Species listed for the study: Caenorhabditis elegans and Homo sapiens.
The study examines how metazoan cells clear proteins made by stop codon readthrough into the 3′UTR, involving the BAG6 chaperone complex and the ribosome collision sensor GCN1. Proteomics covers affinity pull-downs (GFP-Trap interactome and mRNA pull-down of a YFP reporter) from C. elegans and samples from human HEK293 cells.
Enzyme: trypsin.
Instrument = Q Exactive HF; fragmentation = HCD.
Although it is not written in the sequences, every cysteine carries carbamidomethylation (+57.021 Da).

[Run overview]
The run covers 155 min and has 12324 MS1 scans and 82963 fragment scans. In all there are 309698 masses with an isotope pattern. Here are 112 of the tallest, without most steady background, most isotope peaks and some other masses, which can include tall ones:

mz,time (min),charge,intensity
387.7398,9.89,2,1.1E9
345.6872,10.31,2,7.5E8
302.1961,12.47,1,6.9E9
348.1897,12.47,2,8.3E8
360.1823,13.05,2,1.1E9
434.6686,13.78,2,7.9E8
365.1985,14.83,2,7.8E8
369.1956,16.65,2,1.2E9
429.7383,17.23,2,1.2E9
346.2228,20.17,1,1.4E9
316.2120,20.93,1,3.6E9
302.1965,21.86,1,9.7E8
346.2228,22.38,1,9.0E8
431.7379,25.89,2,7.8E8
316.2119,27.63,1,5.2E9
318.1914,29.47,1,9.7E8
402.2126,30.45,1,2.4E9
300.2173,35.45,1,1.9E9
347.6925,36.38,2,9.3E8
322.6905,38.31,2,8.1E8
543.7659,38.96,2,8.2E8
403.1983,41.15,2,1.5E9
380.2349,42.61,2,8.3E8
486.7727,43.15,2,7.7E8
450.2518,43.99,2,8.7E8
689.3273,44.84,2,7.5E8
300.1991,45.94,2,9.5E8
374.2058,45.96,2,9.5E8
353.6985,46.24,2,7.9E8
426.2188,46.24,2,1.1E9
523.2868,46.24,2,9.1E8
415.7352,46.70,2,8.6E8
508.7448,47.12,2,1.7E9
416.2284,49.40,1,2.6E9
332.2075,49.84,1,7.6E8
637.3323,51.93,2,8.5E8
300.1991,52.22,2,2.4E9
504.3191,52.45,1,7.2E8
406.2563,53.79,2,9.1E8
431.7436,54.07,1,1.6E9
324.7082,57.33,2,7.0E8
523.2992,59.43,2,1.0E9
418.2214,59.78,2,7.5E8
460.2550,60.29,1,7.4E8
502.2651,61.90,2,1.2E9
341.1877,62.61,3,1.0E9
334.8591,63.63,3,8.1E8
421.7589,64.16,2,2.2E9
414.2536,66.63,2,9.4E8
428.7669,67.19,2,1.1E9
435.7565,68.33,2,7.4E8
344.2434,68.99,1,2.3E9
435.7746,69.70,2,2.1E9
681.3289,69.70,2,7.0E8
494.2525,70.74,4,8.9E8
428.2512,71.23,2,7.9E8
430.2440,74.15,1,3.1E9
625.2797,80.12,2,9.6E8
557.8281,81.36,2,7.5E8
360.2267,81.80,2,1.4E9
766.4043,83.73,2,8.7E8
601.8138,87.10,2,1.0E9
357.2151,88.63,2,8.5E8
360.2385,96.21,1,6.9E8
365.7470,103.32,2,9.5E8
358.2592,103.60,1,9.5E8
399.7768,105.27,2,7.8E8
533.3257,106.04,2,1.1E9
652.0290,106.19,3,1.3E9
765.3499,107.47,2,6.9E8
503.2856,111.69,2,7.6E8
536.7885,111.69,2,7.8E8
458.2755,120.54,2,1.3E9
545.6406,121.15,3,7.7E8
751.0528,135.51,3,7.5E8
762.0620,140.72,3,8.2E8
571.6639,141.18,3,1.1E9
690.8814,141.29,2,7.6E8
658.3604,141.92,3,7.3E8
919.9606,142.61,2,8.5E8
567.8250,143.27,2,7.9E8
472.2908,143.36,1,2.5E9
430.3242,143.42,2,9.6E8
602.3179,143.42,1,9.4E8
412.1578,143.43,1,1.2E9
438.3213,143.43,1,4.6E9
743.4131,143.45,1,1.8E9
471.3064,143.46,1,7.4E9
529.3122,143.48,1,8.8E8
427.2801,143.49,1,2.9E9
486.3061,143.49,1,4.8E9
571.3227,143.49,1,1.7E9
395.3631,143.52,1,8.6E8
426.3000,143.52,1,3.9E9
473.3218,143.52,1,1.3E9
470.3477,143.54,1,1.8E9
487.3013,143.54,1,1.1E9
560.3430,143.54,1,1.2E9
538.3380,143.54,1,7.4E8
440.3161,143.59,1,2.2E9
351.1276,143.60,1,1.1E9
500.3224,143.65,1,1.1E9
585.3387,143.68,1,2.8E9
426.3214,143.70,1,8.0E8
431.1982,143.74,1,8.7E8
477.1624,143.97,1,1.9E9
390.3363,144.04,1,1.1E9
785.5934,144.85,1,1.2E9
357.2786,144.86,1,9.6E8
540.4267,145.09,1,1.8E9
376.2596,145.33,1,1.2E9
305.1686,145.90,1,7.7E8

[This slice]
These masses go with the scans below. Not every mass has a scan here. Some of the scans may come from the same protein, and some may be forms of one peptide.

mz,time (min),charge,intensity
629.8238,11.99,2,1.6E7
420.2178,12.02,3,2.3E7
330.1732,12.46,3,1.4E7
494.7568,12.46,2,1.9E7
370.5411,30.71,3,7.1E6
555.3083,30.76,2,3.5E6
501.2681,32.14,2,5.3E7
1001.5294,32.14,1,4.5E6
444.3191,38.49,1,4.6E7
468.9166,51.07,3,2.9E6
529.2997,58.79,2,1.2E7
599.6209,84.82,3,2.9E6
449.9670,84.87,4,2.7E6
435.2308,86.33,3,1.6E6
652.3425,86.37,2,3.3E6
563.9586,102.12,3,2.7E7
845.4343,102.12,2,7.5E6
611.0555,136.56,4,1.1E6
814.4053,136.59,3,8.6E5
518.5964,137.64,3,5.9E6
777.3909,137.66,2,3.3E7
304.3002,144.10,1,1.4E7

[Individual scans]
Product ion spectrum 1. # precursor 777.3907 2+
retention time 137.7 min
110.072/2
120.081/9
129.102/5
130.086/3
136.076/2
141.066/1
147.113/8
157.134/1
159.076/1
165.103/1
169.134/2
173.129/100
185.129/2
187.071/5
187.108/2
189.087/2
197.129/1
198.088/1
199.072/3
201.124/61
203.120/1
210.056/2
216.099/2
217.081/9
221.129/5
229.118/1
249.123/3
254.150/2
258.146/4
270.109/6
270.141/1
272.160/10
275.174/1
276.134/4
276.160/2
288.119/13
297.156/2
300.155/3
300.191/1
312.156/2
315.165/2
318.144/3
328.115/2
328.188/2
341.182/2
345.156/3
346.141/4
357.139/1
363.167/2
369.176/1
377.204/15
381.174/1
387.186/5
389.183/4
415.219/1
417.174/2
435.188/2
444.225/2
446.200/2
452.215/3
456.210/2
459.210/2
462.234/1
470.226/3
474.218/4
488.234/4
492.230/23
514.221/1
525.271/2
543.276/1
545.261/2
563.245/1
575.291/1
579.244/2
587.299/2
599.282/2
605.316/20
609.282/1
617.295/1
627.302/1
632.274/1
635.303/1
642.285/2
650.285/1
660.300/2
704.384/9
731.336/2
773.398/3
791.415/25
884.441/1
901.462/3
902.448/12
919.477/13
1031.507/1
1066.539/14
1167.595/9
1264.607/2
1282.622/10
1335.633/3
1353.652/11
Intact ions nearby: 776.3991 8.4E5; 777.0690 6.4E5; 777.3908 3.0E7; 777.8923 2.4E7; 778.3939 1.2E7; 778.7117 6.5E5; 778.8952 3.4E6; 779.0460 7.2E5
Best candidate: SLADTFQSVIDTEK
Confidence: secure, 99%
Source protein: Lysosome-Related Organelle protein (lro-1, L8E833)
Matched peaks: imm(F) at 120.081, y1-H2O at 129.102, y1-NH3 at 130.086, y1 at 147.113, int LA-CO at 157.134, int AD-CO at 159.076, a2 at 173.129, int LA at 185.129, int AD at 187.071, int SV at 187.108, int DT-CO at 189.087, int QS-H2O at 198.088, int DT-H2O at 199.072, b2 at 201.124, int QS at 216.099, int DT at 217.081, int TF-CO at 221.129, int ID at 229.118, int TF at 249.123, b3-H2O at 254.150, y2-H2O at 258.146, int ADT-H2O at 270.109, b3 at 272.160, int FQ at 276.134, int ADT at 288.119, int QSV-H2O at 297.156, int LAD at 300.155, int SVI at 300.191, int QSV at 315.165, int VID at 328.188, int FQS-H2O at 345.156, int FQS at 363.167, b4-H2O at 369.176, y3 at 377.204, b4 at 387.186, int SVID at 415.219, int ADTF at 435.188, int IDTE at 459.210, int FQSV at 462.234, b5-H2O at 470.226, y4-H2O at 474.218, b5 at 488.234, y4 at 492.230, y10-H2O^2+ at 575.291, y5-H2O at 587.299, y5 at 605.316, b6-H2O at 617.295, b6 at 635.303, y6 at 704.384, y7-H2O at 773.398, y7 at 791.415, y8-H2O at 901.462, y8-NH3 at 902.448, y8 at 919.477, y9 at 1066.539, y10 at 1167.595, y11-H2O at 1264.607, y11 at 1282.622, y12-H2O at 1335.633, y12 at 1353.652

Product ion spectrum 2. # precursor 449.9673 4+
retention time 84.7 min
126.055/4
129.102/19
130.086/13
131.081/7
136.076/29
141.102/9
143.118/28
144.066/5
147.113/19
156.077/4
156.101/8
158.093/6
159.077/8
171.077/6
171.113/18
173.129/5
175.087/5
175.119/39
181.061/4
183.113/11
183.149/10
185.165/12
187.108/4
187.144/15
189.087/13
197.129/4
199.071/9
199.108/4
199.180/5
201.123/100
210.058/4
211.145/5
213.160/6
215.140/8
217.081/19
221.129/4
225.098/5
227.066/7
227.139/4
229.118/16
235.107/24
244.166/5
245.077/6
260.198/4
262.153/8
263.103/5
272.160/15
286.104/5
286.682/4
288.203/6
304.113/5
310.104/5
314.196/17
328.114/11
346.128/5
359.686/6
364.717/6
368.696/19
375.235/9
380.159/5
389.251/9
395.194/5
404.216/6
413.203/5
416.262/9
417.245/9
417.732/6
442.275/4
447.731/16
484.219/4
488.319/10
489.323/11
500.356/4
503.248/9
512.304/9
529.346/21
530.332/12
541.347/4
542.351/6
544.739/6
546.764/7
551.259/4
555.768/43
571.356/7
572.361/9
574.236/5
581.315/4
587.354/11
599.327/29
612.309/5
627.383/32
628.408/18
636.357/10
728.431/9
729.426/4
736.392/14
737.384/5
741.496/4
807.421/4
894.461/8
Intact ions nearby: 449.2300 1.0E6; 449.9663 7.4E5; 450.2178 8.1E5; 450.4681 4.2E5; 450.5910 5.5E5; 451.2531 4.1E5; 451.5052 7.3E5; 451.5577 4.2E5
Best candidate: DIEDTISESAHSHLSR
Confidence: secure, 99%
Source protein: ABC-type xenobiotic transporter (pgp-2, A0A0K3AQN5)
Matched peaks: y1-NH3 at 158.093, y1 at 175.119, a2 at 201.123, b2 at 229.118, y2 at 262.153, int SES-H2O at 286.104, int SES at 304.113, int EDT-H2O at 328.114, int EDT at 346.128, y6-H2O^2+ at 359.686, y6^2+ at 368.696, y3 at 375.235, y7^2+ at 404.216, y8^2+ at 447.731, y9-H2O^2+ at 503.248, y10-H2O^2+ at 546.764, y10^2+ at 555.768, b5 at 574.236, y5-H2O at 581.315, y5 at 599.327, y11^2+ at 612.309, y6 at 736.392, y7 at 807.421, y8 at 894.461

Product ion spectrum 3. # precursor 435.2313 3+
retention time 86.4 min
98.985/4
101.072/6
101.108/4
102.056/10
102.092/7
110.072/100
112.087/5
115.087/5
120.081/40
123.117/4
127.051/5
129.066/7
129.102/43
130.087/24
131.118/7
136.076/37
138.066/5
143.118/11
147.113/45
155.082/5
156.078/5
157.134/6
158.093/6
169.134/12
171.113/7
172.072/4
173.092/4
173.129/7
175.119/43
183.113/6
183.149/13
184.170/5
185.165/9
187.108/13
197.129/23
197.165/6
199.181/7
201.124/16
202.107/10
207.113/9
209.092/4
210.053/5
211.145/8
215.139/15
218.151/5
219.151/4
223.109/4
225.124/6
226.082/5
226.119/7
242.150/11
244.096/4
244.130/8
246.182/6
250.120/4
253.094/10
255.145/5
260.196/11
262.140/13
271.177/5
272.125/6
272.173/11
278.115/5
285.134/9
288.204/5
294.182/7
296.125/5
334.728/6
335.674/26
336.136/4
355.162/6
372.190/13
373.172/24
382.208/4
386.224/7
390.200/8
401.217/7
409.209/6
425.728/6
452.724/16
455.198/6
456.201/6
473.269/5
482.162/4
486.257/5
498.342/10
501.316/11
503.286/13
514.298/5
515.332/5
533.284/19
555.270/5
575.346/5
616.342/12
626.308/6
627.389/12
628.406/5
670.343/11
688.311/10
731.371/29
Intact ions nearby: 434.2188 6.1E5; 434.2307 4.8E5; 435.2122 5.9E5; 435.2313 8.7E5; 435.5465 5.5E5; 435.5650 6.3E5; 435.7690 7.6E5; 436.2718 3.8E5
Best candidate: KDELSDLIQDK
Confidence: secure, 99%
Source protein: Lysosome-Related Organelle protein (lro-1, L8E833)
Matched peaks: imm(Q) at 101.072, a1 at 101.108, imm(E) at 102.056, y1-H2O at 129.102, y1-NH3 at 130.087, y1 at 147.113, b2-H2O at 226.119, b2 at 244.130, y2 at 262.140, b3-H2O at 355.162, y3-H2O at 372.190, b3 at 373.172, y3 at 390.200, b4 at 486.257, y4 at 503.286, b6 at 688.311

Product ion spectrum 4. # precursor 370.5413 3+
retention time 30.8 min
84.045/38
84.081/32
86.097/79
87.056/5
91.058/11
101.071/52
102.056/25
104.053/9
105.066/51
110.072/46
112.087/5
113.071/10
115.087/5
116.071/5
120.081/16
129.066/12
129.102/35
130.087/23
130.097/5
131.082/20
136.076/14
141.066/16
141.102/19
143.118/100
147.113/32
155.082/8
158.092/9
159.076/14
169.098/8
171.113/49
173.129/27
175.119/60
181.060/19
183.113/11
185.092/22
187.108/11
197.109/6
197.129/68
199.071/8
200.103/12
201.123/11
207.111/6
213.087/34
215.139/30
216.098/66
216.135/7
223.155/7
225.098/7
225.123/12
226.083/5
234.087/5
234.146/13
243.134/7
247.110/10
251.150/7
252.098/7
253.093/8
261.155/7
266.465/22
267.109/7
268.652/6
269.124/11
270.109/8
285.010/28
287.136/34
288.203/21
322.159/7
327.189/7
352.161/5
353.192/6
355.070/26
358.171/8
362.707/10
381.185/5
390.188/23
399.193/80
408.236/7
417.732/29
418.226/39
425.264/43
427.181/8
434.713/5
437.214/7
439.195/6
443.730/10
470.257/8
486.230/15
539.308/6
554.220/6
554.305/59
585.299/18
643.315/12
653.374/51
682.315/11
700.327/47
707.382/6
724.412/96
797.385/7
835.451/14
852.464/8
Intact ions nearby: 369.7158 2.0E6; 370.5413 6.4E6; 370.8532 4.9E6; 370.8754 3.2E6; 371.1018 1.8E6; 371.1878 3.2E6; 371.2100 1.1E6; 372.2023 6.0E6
Best candidate: VASQAVEHIR
Confidence: secure, 99%
Source protein: ABC-type xenobiotic transporter (pgp-2, A0A0K3AQN5)
Matched peaks: imm(E-H2O) at 84.045, imm(L/I) at 86.097, imm(Q) at 101.071, imm(E) at 102.056, imm(H) at 110.072, imm(R-NH3) at 112.087, a2 at 143.118, y1-NH3 at 158.092, b2 at 171.113, y1 at 175.119, y4-H2O^2+ at 268.652, int ASQ-H2O at 269.124, int ASQ at 287.136, y2 at 288.203, y5^2+ at 327.189, int ASQA at 358.171, y6^2+ at 362.707, y3-NH3 at 408.236, y7-H2O^2+ at 417.732, y7-NH3^2+ at 418.226, y3 at 425.264, int AVEH at 437.214, y8^2+ at 470.257, y4 at 554.305, y5 at 653.374, y6-NH3 at 707.382, y6 at 724.412, y7-NH3 at 835.451, y7 at 852.464

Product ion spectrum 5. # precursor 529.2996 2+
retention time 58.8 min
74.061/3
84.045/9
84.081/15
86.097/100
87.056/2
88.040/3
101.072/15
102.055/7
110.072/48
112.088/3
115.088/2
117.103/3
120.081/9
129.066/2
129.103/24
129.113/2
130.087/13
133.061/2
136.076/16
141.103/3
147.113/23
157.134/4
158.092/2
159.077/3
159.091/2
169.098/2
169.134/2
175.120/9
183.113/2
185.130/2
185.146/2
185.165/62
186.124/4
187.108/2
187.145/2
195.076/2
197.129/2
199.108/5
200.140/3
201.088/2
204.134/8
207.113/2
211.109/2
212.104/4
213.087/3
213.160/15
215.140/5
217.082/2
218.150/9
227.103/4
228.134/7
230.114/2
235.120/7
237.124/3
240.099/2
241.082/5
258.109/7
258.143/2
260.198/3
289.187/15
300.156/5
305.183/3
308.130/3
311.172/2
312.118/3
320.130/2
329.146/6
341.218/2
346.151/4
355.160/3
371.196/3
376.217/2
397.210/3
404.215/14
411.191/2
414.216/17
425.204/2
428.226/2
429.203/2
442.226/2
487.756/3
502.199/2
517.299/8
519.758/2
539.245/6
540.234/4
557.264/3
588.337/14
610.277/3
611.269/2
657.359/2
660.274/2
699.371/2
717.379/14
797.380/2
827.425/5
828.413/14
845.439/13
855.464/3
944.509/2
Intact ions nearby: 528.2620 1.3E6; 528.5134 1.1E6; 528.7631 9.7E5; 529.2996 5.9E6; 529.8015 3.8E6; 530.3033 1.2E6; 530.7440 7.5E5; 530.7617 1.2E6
Best candidate: IVQEALDAAK
Confidence: secure, 99%
Source protein: ABC-type xenobiotic transporter (pgp-2, A0A0K3AQN5)
Matched peaks: imm(E-H2O) at 84.045, imm(K-NH3) at 84.081, imm(L/I) at 86.097, imm(D) at 88.040, imm(Q) at 101.072, imm(E) at 102.055, y1-H2O at 129.103, y1-NH3 at 130.087, y1 at 147.113, int AL-CO at 157.134, int AL at 185.130, a2 at 185.165, y2-H2O at 200.140, int EA at 201.088, b2 at 213.160, y2 at 218.150, int VQ at 228.134, int QE-CO at 230.114, int QE-H2O at 240.099, int QE at 258.109, y3 at 289.187, int ALD at 300.156, int QEA at 329.146, b3 at 341.218, int ALDA at 371.196, y4 at 404.215, y8-H2O^2+ at 414.216, y5 at 517.299, y6 at 588.337, y7-H2O at 699.371, y7 at 717.379, y8-H2O at 827.425, y8-NH3 at 828.413, y8 at 845.439, y9 at 944.509

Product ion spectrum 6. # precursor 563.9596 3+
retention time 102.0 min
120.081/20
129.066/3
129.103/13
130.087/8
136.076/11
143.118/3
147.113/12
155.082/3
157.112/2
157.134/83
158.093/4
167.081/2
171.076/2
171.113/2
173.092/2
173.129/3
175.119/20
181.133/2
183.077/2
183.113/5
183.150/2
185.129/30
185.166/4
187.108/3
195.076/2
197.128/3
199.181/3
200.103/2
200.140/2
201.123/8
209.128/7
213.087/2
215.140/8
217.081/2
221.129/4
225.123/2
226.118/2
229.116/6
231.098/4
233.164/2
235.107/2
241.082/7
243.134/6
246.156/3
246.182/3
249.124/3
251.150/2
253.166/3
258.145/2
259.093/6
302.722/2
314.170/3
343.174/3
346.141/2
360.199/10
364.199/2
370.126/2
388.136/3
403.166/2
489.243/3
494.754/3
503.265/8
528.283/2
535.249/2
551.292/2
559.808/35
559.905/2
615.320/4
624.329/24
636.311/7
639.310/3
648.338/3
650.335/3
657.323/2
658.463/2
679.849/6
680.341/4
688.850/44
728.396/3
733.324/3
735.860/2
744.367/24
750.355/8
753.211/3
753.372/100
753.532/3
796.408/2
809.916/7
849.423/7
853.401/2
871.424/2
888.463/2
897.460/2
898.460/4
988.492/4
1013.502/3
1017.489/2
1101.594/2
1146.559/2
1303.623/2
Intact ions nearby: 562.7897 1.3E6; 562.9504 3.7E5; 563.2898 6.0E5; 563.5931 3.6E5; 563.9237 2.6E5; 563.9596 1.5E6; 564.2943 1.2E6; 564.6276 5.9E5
Best candidate: ALEEELRVNFENAR
Confidence: secure, 99%
Source protein: Lysosome-Related Organelle protein (lro-1, L8E833)
Matched peaks: imm(F) at 120.081, a2 at 157.134, y1-NH3 at 158.093, y1 at 175.119, b2 at 185.129, int LE-CO at 215.140, int LE-H2O at 225.123, int EE-CO at 231.098, int EE-H2O at 241.082, int LE at 243.134, y2 at 246.156, int EE at 259.093, b3 at 314.170, y3-NH3 at 343.174, y3 at 360.199, int EEE-H2O at 370.126, int EEE at 388.136, y4 at 489.243, y8-NH3^2+ at 494.754, y8^2+ at 503.265, y9-NH3^2+ at 551.292, y9^2+ at 559.808, y10-H2O^2+ at 615.320, y10^2+ at 624.329, y5 at 636.311, b11-NH3^2+ at 657.323, y11-H2O^2+ at 679.849, y11-NH3^2+ at 680.341, y11^2+ at 688.850, y6-NH3 at 733.324, y12-H2O^2+ at 744.367, y6 at 750.355, y12^2+ at 753.372, y13^2+ at 809.916, y7 at 849.423, y8-NH3 at 988.492

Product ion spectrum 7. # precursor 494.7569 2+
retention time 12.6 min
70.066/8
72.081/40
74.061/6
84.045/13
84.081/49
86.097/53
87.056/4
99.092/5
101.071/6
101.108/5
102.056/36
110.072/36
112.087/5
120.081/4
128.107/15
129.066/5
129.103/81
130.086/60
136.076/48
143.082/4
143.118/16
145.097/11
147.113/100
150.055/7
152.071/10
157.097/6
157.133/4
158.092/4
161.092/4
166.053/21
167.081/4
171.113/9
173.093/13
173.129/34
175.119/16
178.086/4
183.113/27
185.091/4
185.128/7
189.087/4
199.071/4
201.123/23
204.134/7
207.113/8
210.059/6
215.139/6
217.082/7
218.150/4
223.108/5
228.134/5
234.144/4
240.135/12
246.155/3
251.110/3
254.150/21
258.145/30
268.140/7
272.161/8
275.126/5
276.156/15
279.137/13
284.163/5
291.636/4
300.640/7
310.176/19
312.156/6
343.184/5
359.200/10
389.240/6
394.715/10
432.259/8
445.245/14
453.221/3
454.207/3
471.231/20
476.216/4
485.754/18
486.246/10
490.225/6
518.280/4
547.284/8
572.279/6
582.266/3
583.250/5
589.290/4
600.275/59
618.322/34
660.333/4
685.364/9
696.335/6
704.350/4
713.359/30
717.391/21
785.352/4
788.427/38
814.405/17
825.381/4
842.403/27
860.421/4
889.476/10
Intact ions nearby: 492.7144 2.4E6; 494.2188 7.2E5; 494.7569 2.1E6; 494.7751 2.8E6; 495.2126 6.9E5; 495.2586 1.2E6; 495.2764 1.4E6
Best candidate: QRADELEK
Confidence: secure, 99%
Source protein: Lysosome-Related Organelle protein (lro-1, L8E833)
Matched peaks: imm(E-H2O) at 84.045, imm(K-NH3) at 84.081, imm(L/I) at 86.097, a1 at 101.071, imm(K) at 101.108, imm(E) at 102.056, imm(R-NH3) at 112.087, y1-H2O at 129.103, y1-NH3 at 130.086, y1 at 147.113, y2-H2O at 258.145, b2-NH3 at 268.140, y2 at 276.156, b5-H2O^2+ at 291.636, b5^2+ at 300.640, y3 at 389.240, b4-H2O at 453.221, b4-NH3 at 454.207, b4 at 471.231, prec-H2O^2+ at 485.754, prec-NH3^2+ at 486.246, y4 at 518.280, a5 at 572.279, b5-H2O at 582.266, b5-NH3 at 583.250, b5 at 600.275, a6 at 685.364, b6-NH3 at 696.335, y6 at 704.350, b6 at 713.359, a7 at 814.405, b7-NH3 at 825.381, b7 at 842.403
Probably co-isolated: VTAVADREK [z=2] - b2 at 201.123, b3 at 272.161, y3 at 432.259, y4 at 547.284, y5 at 618.322, y6 at 717.391, y7 at 788.427, y8 at 889.476

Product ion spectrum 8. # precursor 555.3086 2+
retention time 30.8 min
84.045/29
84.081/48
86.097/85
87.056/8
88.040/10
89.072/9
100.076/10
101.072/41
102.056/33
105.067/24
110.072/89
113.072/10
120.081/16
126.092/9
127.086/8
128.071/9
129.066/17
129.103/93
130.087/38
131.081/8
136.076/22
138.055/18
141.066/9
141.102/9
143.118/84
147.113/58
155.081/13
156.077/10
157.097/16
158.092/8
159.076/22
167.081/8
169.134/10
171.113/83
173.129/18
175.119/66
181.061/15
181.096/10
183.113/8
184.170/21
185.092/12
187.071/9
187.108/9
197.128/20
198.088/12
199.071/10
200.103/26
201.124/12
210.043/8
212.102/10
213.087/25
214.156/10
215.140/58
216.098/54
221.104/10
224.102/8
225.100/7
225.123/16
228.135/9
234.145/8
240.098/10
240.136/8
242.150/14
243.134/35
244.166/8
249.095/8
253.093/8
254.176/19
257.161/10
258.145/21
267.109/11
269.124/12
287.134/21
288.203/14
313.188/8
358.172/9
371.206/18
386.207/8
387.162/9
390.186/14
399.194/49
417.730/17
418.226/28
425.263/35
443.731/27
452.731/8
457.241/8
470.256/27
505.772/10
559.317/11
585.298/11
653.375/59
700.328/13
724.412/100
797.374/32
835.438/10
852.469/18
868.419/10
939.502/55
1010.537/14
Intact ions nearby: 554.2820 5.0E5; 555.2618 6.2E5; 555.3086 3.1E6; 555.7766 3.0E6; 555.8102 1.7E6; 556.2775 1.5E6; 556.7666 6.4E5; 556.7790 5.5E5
Same neutral mass as scan 4, in a different charge state and at about the same time. Recurring here: that scan's b2, y1, y2, y3, y5, y6, y7 and y8^2+.
Best candidate: VASQAVEHIR
Confidence: secure, 99%
Source protein: ABC-type xenobiotic transporter (pgp-2, A0A0K3AQN5)
Matched peaks: imm(E-H2O) at 84.045, imm(L/I) at 86.097, imm(Q) at 101.072, imm(E) at 102.056, imm(H) at 110.072, a2 at 143.118, y1-NH3 at 158.092, b2 at 171.113, y1 at 175.119, b3-H2O at 240.136, b3 at 258.145, int ASQ-H2O at 269.124, int ASQ at 287.134, y2 at 288.203, int ASQA at 358.172, b4 at 386.207, y7-H2O^2+ at 417.730, y7-NH3^2+ at 418.226, y3 at 425.263, b5 at 457.241, y8^2+ at 470.256, y9^2+ at 505.772, y5 at 653.375, y6 at 724.412, y7-NH3 at 835.438, y7 at 852.469, y8 at 939.502, y9 at 1010.537
Probably co-isolated: ELAPDVDHSK [z=2] - y1 at 147.113, y2 at 234.145, b2 at 243.134, y3 at 371.206, y5 at 585.298, y6 at 700.328, y7 at 797.374, y8 at 868.419

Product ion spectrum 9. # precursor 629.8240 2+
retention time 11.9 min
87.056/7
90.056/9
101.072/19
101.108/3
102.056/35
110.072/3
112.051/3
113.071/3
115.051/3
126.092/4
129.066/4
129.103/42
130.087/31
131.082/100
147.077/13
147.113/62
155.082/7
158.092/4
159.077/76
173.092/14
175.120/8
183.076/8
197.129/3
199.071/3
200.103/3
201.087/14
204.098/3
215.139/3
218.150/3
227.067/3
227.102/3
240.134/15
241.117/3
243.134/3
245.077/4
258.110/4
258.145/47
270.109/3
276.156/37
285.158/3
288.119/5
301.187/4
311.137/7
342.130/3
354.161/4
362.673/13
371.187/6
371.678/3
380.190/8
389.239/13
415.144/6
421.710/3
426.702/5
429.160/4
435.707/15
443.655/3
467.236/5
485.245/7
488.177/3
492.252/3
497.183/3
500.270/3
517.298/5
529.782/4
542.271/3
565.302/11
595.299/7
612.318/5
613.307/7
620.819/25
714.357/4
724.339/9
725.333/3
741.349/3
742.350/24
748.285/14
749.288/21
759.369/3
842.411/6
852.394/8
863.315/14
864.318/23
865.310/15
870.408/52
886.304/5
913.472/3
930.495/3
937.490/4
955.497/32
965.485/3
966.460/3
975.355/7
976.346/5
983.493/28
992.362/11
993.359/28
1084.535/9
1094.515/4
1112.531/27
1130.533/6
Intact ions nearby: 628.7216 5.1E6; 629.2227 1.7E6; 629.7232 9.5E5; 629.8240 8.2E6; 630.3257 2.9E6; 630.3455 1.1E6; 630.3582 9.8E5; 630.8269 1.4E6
Best candidate: EAQRQEQIEK
Confidence: secure, 99%
Source protein: Lysosome-Related Organelle protein (lro-1, L8E833)
Matched peaks: imm(Q) at 101.072, imm(K) at 101.108, a1 at 102.056, y1-H2O at 129.103, y1-NH3 at 130.087, y1 at 147.113, a2 at 173.092, b2-H2O at 183.076, int AQ at 200.103, b2 at 201.087, int IE-CO at 215.139, int IE at 243.134, int QE at 258.110, y2-H2O at 258.145, y2 at 276.156, b3-H2O at 311.137, b6-H2O^2+ at 362.673, b6^2+ at 371.678, y3 at 389.239, b7-H2O^2+ at 426.702, b7^2+ at 435.707, b4-H2O at 467.236, b4 at 485.245, b8^2+ at 492.252, y4-NH3 at 500.270, y4 at 517.298, y8^2+ at 529.782, int QRQE at 542.271, y9^2+ at 565.302, b5-H2O at 595.299, b5 at 613.307, prec-H2O^2+ at 620.819, a6 at 714.357, b6-H2O at 724.339, b6 at 742.350, a7 at 842.411, b7-H2O at 852.394, b7 at 870.408, y7-NH3 at 913.472, y7 at 930.495, a8 at 955.497, b8-H2O at 965.485, b8-NH3 at 966.460, b8 at 983.493, a9 at 1084.535, b9-H2O at 1094.515, b9 at 1112.531

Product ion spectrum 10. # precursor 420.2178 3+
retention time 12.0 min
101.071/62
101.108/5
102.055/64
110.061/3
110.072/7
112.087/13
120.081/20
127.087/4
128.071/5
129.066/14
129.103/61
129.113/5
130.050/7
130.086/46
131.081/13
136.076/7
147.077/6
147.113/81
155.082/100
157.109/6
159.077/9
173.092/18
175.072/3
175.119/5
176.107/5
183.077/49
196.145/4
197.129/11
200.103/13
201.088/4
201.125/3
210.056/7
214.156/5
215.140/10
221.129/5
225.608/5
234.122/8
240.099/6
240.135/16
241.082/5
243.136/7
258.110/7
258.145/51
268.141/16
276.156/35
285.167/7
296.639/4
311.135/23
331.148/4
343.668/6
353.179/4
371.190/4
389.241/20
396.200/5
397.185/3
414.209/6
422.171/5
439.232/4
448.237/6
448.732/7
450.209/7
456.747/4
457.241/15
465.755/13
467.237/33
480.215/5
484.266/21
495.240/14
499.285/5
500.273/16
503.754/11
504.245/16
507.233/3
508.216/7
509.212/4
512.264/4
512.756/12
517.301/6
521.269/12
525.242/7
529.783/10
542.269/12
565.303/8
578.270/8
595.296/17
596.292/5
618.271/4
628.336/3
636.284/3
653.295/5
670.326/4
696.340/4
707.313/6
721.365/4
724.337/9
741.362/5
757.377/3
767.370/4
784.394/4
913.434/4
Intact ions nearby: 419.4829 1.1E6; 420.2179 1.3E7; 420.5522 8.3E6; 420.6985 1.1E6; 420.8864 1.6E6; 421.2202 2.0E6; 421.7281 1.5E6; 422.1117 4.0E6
Same neutral mass as scan 9, in a different charge state and at about the same time. Shared peaks include scan 9's b2, y1, y2, y3, y4, y8^2+ and y9^2+.
Best candidate: EAQRQEQIEK
Confidence: secure, 99%
Source protein: Lysosome-Related Organelle protein (lro-1, L8E833)
Matched peaks: imm(Q) at 101.071, imm(K) at 101.108, a1 at 102.055, imm(R-NH3) at 112.087, y1-H2O at 129.103, imm(R) at 129.113, y1-NH3 at 130.086, y1 at 147.113, a2 at 173.092, b2-H2O at 183.077, int AQ at 200.103, b2 at 201.088, int IE-CO at 215.140, b4-H2O^2+ at 234.122, int QE-H2O at 240.099, int IE at 243.136, int QE at 258.110, y2-H2O at 258.145, y2 at 276.156, int QR at 285.167, b3-H2O at 311.135, y3 at 389.241, int RQE-H2O at 396.200, int RQE at 414.209, y7-H2O^2+ at 456.747, y7-NH3^2+ at 457.241, y7^2+ at 465.755, b4-H2O at 467.237, int AQRQ at 484.266, y4-H2O at 499.285, y4-NH3 at 500.273, y4 at 517.301, y8-NH3^2+ at 521.269, y8^2+ at 529.783, int QRQE at 542.269, y9^2+ at 565.303, b5-H2O at 595.296, y5-H2O at 628.336, b6-H2O at 724.337, y6-NH3 at 757.377

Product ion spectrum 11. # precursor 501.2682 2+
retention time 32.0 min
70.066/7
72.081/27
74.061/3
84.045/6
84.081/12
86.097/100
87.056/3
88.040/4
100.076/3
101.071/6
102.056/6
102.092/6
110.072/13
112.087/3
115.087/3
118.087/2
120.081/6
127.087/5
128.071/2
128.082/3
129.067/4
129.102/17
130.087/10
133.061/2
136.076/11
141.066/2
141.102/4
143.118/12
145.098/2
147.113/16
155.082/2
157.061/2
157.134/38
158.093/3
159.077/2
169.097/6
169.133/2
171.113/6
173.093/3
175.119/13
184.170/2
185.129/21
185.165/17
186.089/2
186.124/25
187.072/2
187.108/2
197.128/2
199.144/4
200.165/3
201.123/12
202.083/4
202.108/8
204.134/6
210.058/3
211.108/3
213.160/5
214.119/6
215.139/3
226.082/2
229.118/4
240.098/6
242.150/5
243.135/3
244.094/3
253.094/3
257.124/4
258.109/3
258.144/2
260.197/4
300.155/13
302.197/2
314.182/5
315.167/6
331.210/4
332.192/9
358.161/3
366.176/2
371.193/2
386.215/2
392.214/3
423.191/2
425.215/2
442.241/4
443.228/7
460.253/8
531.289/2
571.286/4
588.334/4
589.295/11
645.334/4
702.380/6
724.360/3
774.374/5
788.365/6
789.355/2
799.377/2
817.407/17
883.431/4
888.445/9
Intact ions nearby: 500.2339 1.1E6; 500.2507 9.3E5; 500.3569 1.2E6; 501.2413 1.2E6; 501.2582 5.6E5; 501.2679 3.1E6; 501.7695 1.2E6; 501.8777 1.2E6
Best candidate: LADIEQQGK
Confidence: secure, 99%
Source protein: Lysosome-Related Organelle protein (lro-1, L8E833)
Matched peaks: imm(E-H2O) at 84.045, imm(K-NH3) at 84.081, imm(L/I) at 86.097, imm(D) at 88.040, imm(Q) at 101.071, imm(E) at 102.056, y1-H2O at 129.102, y1-NH3 at 130.087, y1 at 147.113, a2 at 157.134, int QG-CO at 158.093, int AD-CO at 159.077, b2 at 185.129, int QG at 186.089, y2-H2O at 186.124, int AD at 187.072, y2-NH3 at 187.108, int DI-CO at 201.123, y2 at 204.134, int IE-CO at 215.139, int DI at 229.118, int EQ-H2O at 240.098, int IE at 243.135, int QQ at 257.124, int EQ at 258.109, b3 at 300.155, y3-H2O at 314.182, y3-NH3 at 315.167, y3 at 332.192, int DIE at 358.161, int IEQ at 371.193, y4-H2O at 442.241, y4-NH3 at 443.228, y4 at 460.253, y5-H2O at 571.286, y5 at 589.295, y6 at 702.380, y7 at 817.407, y8 at 888.445

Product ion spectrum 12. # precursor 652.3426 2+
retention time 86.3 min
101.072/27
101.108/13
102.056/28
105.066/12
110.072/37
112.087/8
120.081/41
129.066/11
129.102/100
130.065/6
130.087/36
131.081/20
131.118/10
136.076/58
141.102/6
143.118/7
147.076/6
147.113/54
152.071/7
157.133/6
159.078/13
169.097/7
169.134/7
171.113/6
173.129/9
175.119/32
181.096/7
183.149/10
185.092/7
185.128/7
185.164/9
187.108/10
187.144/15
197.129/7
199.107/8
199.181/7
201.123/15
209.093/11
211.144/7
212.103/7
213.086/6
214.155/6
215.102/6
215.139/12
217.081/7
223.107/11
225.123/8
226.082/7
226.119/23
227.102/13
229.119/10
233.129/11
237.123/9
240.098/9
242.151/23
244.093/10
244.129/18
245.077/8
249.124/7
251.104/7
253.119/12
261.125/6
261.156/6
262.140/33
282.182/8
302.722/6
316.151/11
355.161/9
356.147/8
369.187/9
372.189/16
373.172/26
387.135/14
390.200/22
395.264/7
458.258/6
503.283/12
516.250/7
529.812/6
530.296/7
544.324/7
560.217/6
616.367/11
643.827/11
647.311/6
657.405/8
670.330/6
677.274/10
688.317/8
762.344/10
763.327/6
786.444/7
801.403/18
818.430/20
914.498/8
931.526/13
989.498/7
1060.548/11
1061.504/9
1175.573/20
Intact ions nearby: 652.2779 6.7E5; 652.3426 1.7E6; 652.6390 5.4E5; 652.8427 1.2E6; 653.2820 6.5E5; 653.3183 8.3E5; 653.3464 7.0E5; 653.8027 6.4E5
The same neutral mass as scan 3, at another charge and at about the same time. Shared peaks include scan 3's b2, b3, b6, y1, y2, y3 and y4.
Best candidate: KDELSDLIQDK
Confidence: secure, 99%
Source protein: Lysosome-Related Organelle protein (lro-1, L8E833)
Matched peaks: imm(Q) at 101.072, a1 at 101.108, imm(E) at 102.056, y1-H2O at 129.102, y1-NH3 at 130.087, y1 at 147.113, b2-H2O at 226.119, b2-NH3 at 227.102, b2 at 244.129, y2 at 262.140, int LSD at 316.151, b3-H2O at 355.161, b3-NH3 at 356.147, y3-H2O at 372.189, b3 at 373.172, y3 at 390.200, y4 at 503.283, y5 at 616.367, prec-NH3^2+ at 643.827, b6 at 688.317, b7 at 801.403, y7 at 818.430, b8 at 914.498, y8 at 931.526, y9 at 1060.548, y10 at 1175.573

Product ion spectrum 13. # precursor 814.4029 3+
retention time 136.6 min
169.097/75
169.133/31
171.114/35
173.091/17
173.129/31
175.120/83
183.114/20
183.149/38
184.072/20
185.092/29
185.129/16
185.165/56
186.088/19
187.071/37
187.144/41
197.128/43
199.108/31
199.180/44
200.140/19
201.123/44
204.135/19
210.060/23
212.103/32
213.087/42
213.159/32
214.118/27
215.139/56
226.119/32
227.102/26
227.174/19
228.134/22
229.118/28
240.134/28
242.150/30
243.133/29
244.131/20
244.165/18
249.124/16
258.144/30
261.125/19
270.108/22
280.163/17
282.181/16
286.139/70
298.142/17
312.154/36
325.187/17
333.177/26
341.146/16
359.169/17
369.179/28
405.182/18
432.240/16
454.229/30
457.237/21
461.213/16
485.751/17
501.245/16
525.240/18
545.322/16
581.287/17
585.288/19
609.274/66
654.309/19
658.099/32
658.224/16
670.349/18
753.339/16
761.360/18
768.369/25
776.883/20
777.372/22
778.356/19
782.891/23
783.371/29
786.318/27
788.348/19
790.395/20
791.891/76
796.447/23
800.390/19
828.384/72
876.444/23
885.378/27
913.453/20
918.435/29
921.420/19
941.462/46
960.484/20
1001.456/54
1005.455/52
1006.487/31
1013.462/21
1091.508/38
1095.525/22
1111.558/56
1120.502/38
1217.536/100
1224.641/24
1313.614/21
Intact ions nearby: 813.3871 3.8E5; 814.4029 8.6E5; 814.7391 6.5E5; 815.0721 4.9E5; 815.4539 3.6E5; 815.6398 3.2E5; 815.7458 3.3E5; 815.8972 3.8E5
Best candidate: MANIHNFILGLPDGYDTHVGEK
Confidence: probable, 90%
Source protein: ABC-type xenobiotic transporter (pgp-2, A0A0K3AQN5)
Matched peaks: y2-H2O at 258.144, y3 at 333.177, y4 at 432.240, y11^2+ at 609.274, y6 at 670.349, b7 at 828.384, b8 at 941.462, y9 at 1005.455, y18^2+ at 1006.487, b10 at 1111.558, y10 at 1120.502, y11 at 1217.536, b11 at 1224.641, y12-NH3 at 1313.614

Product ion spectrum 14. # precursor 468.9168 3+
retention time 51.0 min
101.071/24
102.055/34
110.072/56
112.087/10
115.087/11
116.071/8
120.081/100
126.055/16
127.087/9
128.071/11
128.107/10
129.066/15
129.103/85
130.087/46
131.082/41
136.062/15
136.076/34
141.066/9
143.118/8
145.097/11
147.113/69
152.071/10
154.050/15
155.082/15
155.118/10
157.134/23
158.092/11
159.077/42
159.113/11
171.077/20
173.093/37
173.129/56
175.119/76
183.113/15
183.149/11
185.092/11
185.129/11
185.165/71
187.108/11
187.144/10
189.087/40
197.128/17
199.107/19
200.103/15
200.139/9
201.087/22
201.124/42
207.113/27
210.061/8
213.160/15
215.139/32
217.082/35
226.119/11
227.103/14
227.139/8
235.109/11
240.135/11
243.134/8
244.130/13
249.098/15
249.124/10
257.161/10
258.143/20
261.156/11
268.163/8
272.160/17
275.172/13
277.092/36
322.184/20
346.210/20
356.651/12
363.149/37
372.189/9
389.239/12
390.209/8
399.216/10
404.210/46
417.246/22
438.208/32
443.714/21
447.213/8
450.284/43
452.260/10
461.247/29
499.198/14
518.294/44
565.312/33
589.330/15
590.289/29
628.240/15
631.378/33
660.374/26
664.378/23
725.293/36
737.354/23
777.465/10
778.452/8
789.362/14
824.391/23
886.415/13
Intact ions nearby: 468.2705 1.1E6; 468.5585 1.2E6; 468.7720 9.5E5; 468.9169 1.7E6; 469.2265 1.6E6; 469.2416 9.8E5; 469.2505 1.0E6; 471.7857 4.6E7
Best candidate: unidentified

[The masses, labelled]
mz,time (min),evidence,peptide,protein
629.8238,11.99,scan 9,EAQRQEQIEK,lro-1
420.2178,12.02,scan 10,EAQRQEQIEK,lro-1
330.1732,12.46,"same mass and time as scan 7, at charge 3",QRADELEK,lro-1
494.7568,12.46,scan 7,QRADELEK,lro-1
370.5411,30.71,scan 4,VASQAVEHIR,pgp-2
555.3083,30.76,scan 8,VASQAVEHIR,pgp-2
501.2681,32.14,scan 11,LADIEQQGK,lro-1
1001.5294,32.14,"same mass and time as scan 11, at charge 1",LADIEQQGK,lro-1
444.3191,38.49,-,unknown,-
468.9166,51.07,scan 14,unknown,-
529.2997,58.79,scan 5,IVQEALDAAK,pgp-2
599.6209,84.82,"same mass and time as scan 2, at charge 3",DIEDTISESAHSHLSR,pgp-2
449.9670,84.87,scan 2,DIEDTISESAHSHLSR,pgp-2
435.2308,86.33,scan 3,KDELSDLIQDK,lro-1
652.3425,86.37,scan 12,KDELSDLIQDK,lro-1
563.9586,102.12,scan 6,ALEEELRVNFENAR,lro-1
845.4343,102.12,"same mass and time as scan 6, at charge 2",ALEEELRVNFENAR,lro-1
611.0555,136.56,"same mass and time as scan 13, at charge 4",MANIHNFILGLPDGYDTHVGEK,pgp-2
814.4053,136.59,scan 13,MANIHNFILGLPDGYDTHVGEK,pgp-2
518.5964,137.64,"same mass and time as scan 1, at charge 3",SLADTFQSVIDTEK,lro-1
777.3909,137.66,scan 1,SLADTFQSVIDTEK,lro-1
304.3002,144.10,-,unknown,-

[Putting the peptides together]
- Scans 1, 3, 6, 7, 9, 10, 11 and 12: 6 peptides of Lysosome-Related Organelle protein (lro-1, L8E833). These scans cover residues 24-51, 78-85, 153-162, 243-251 and 264-274 of its 406 residues.
- Scans 2, 4, 5, 8 and 13: 4 peptides of ABC-type xenobiotic transporter (pgp-2, A0A0K3AQN5). These scans cover residues 648-663, 914-923, 1167-1188 and 1229-1238 of its 1296 residues.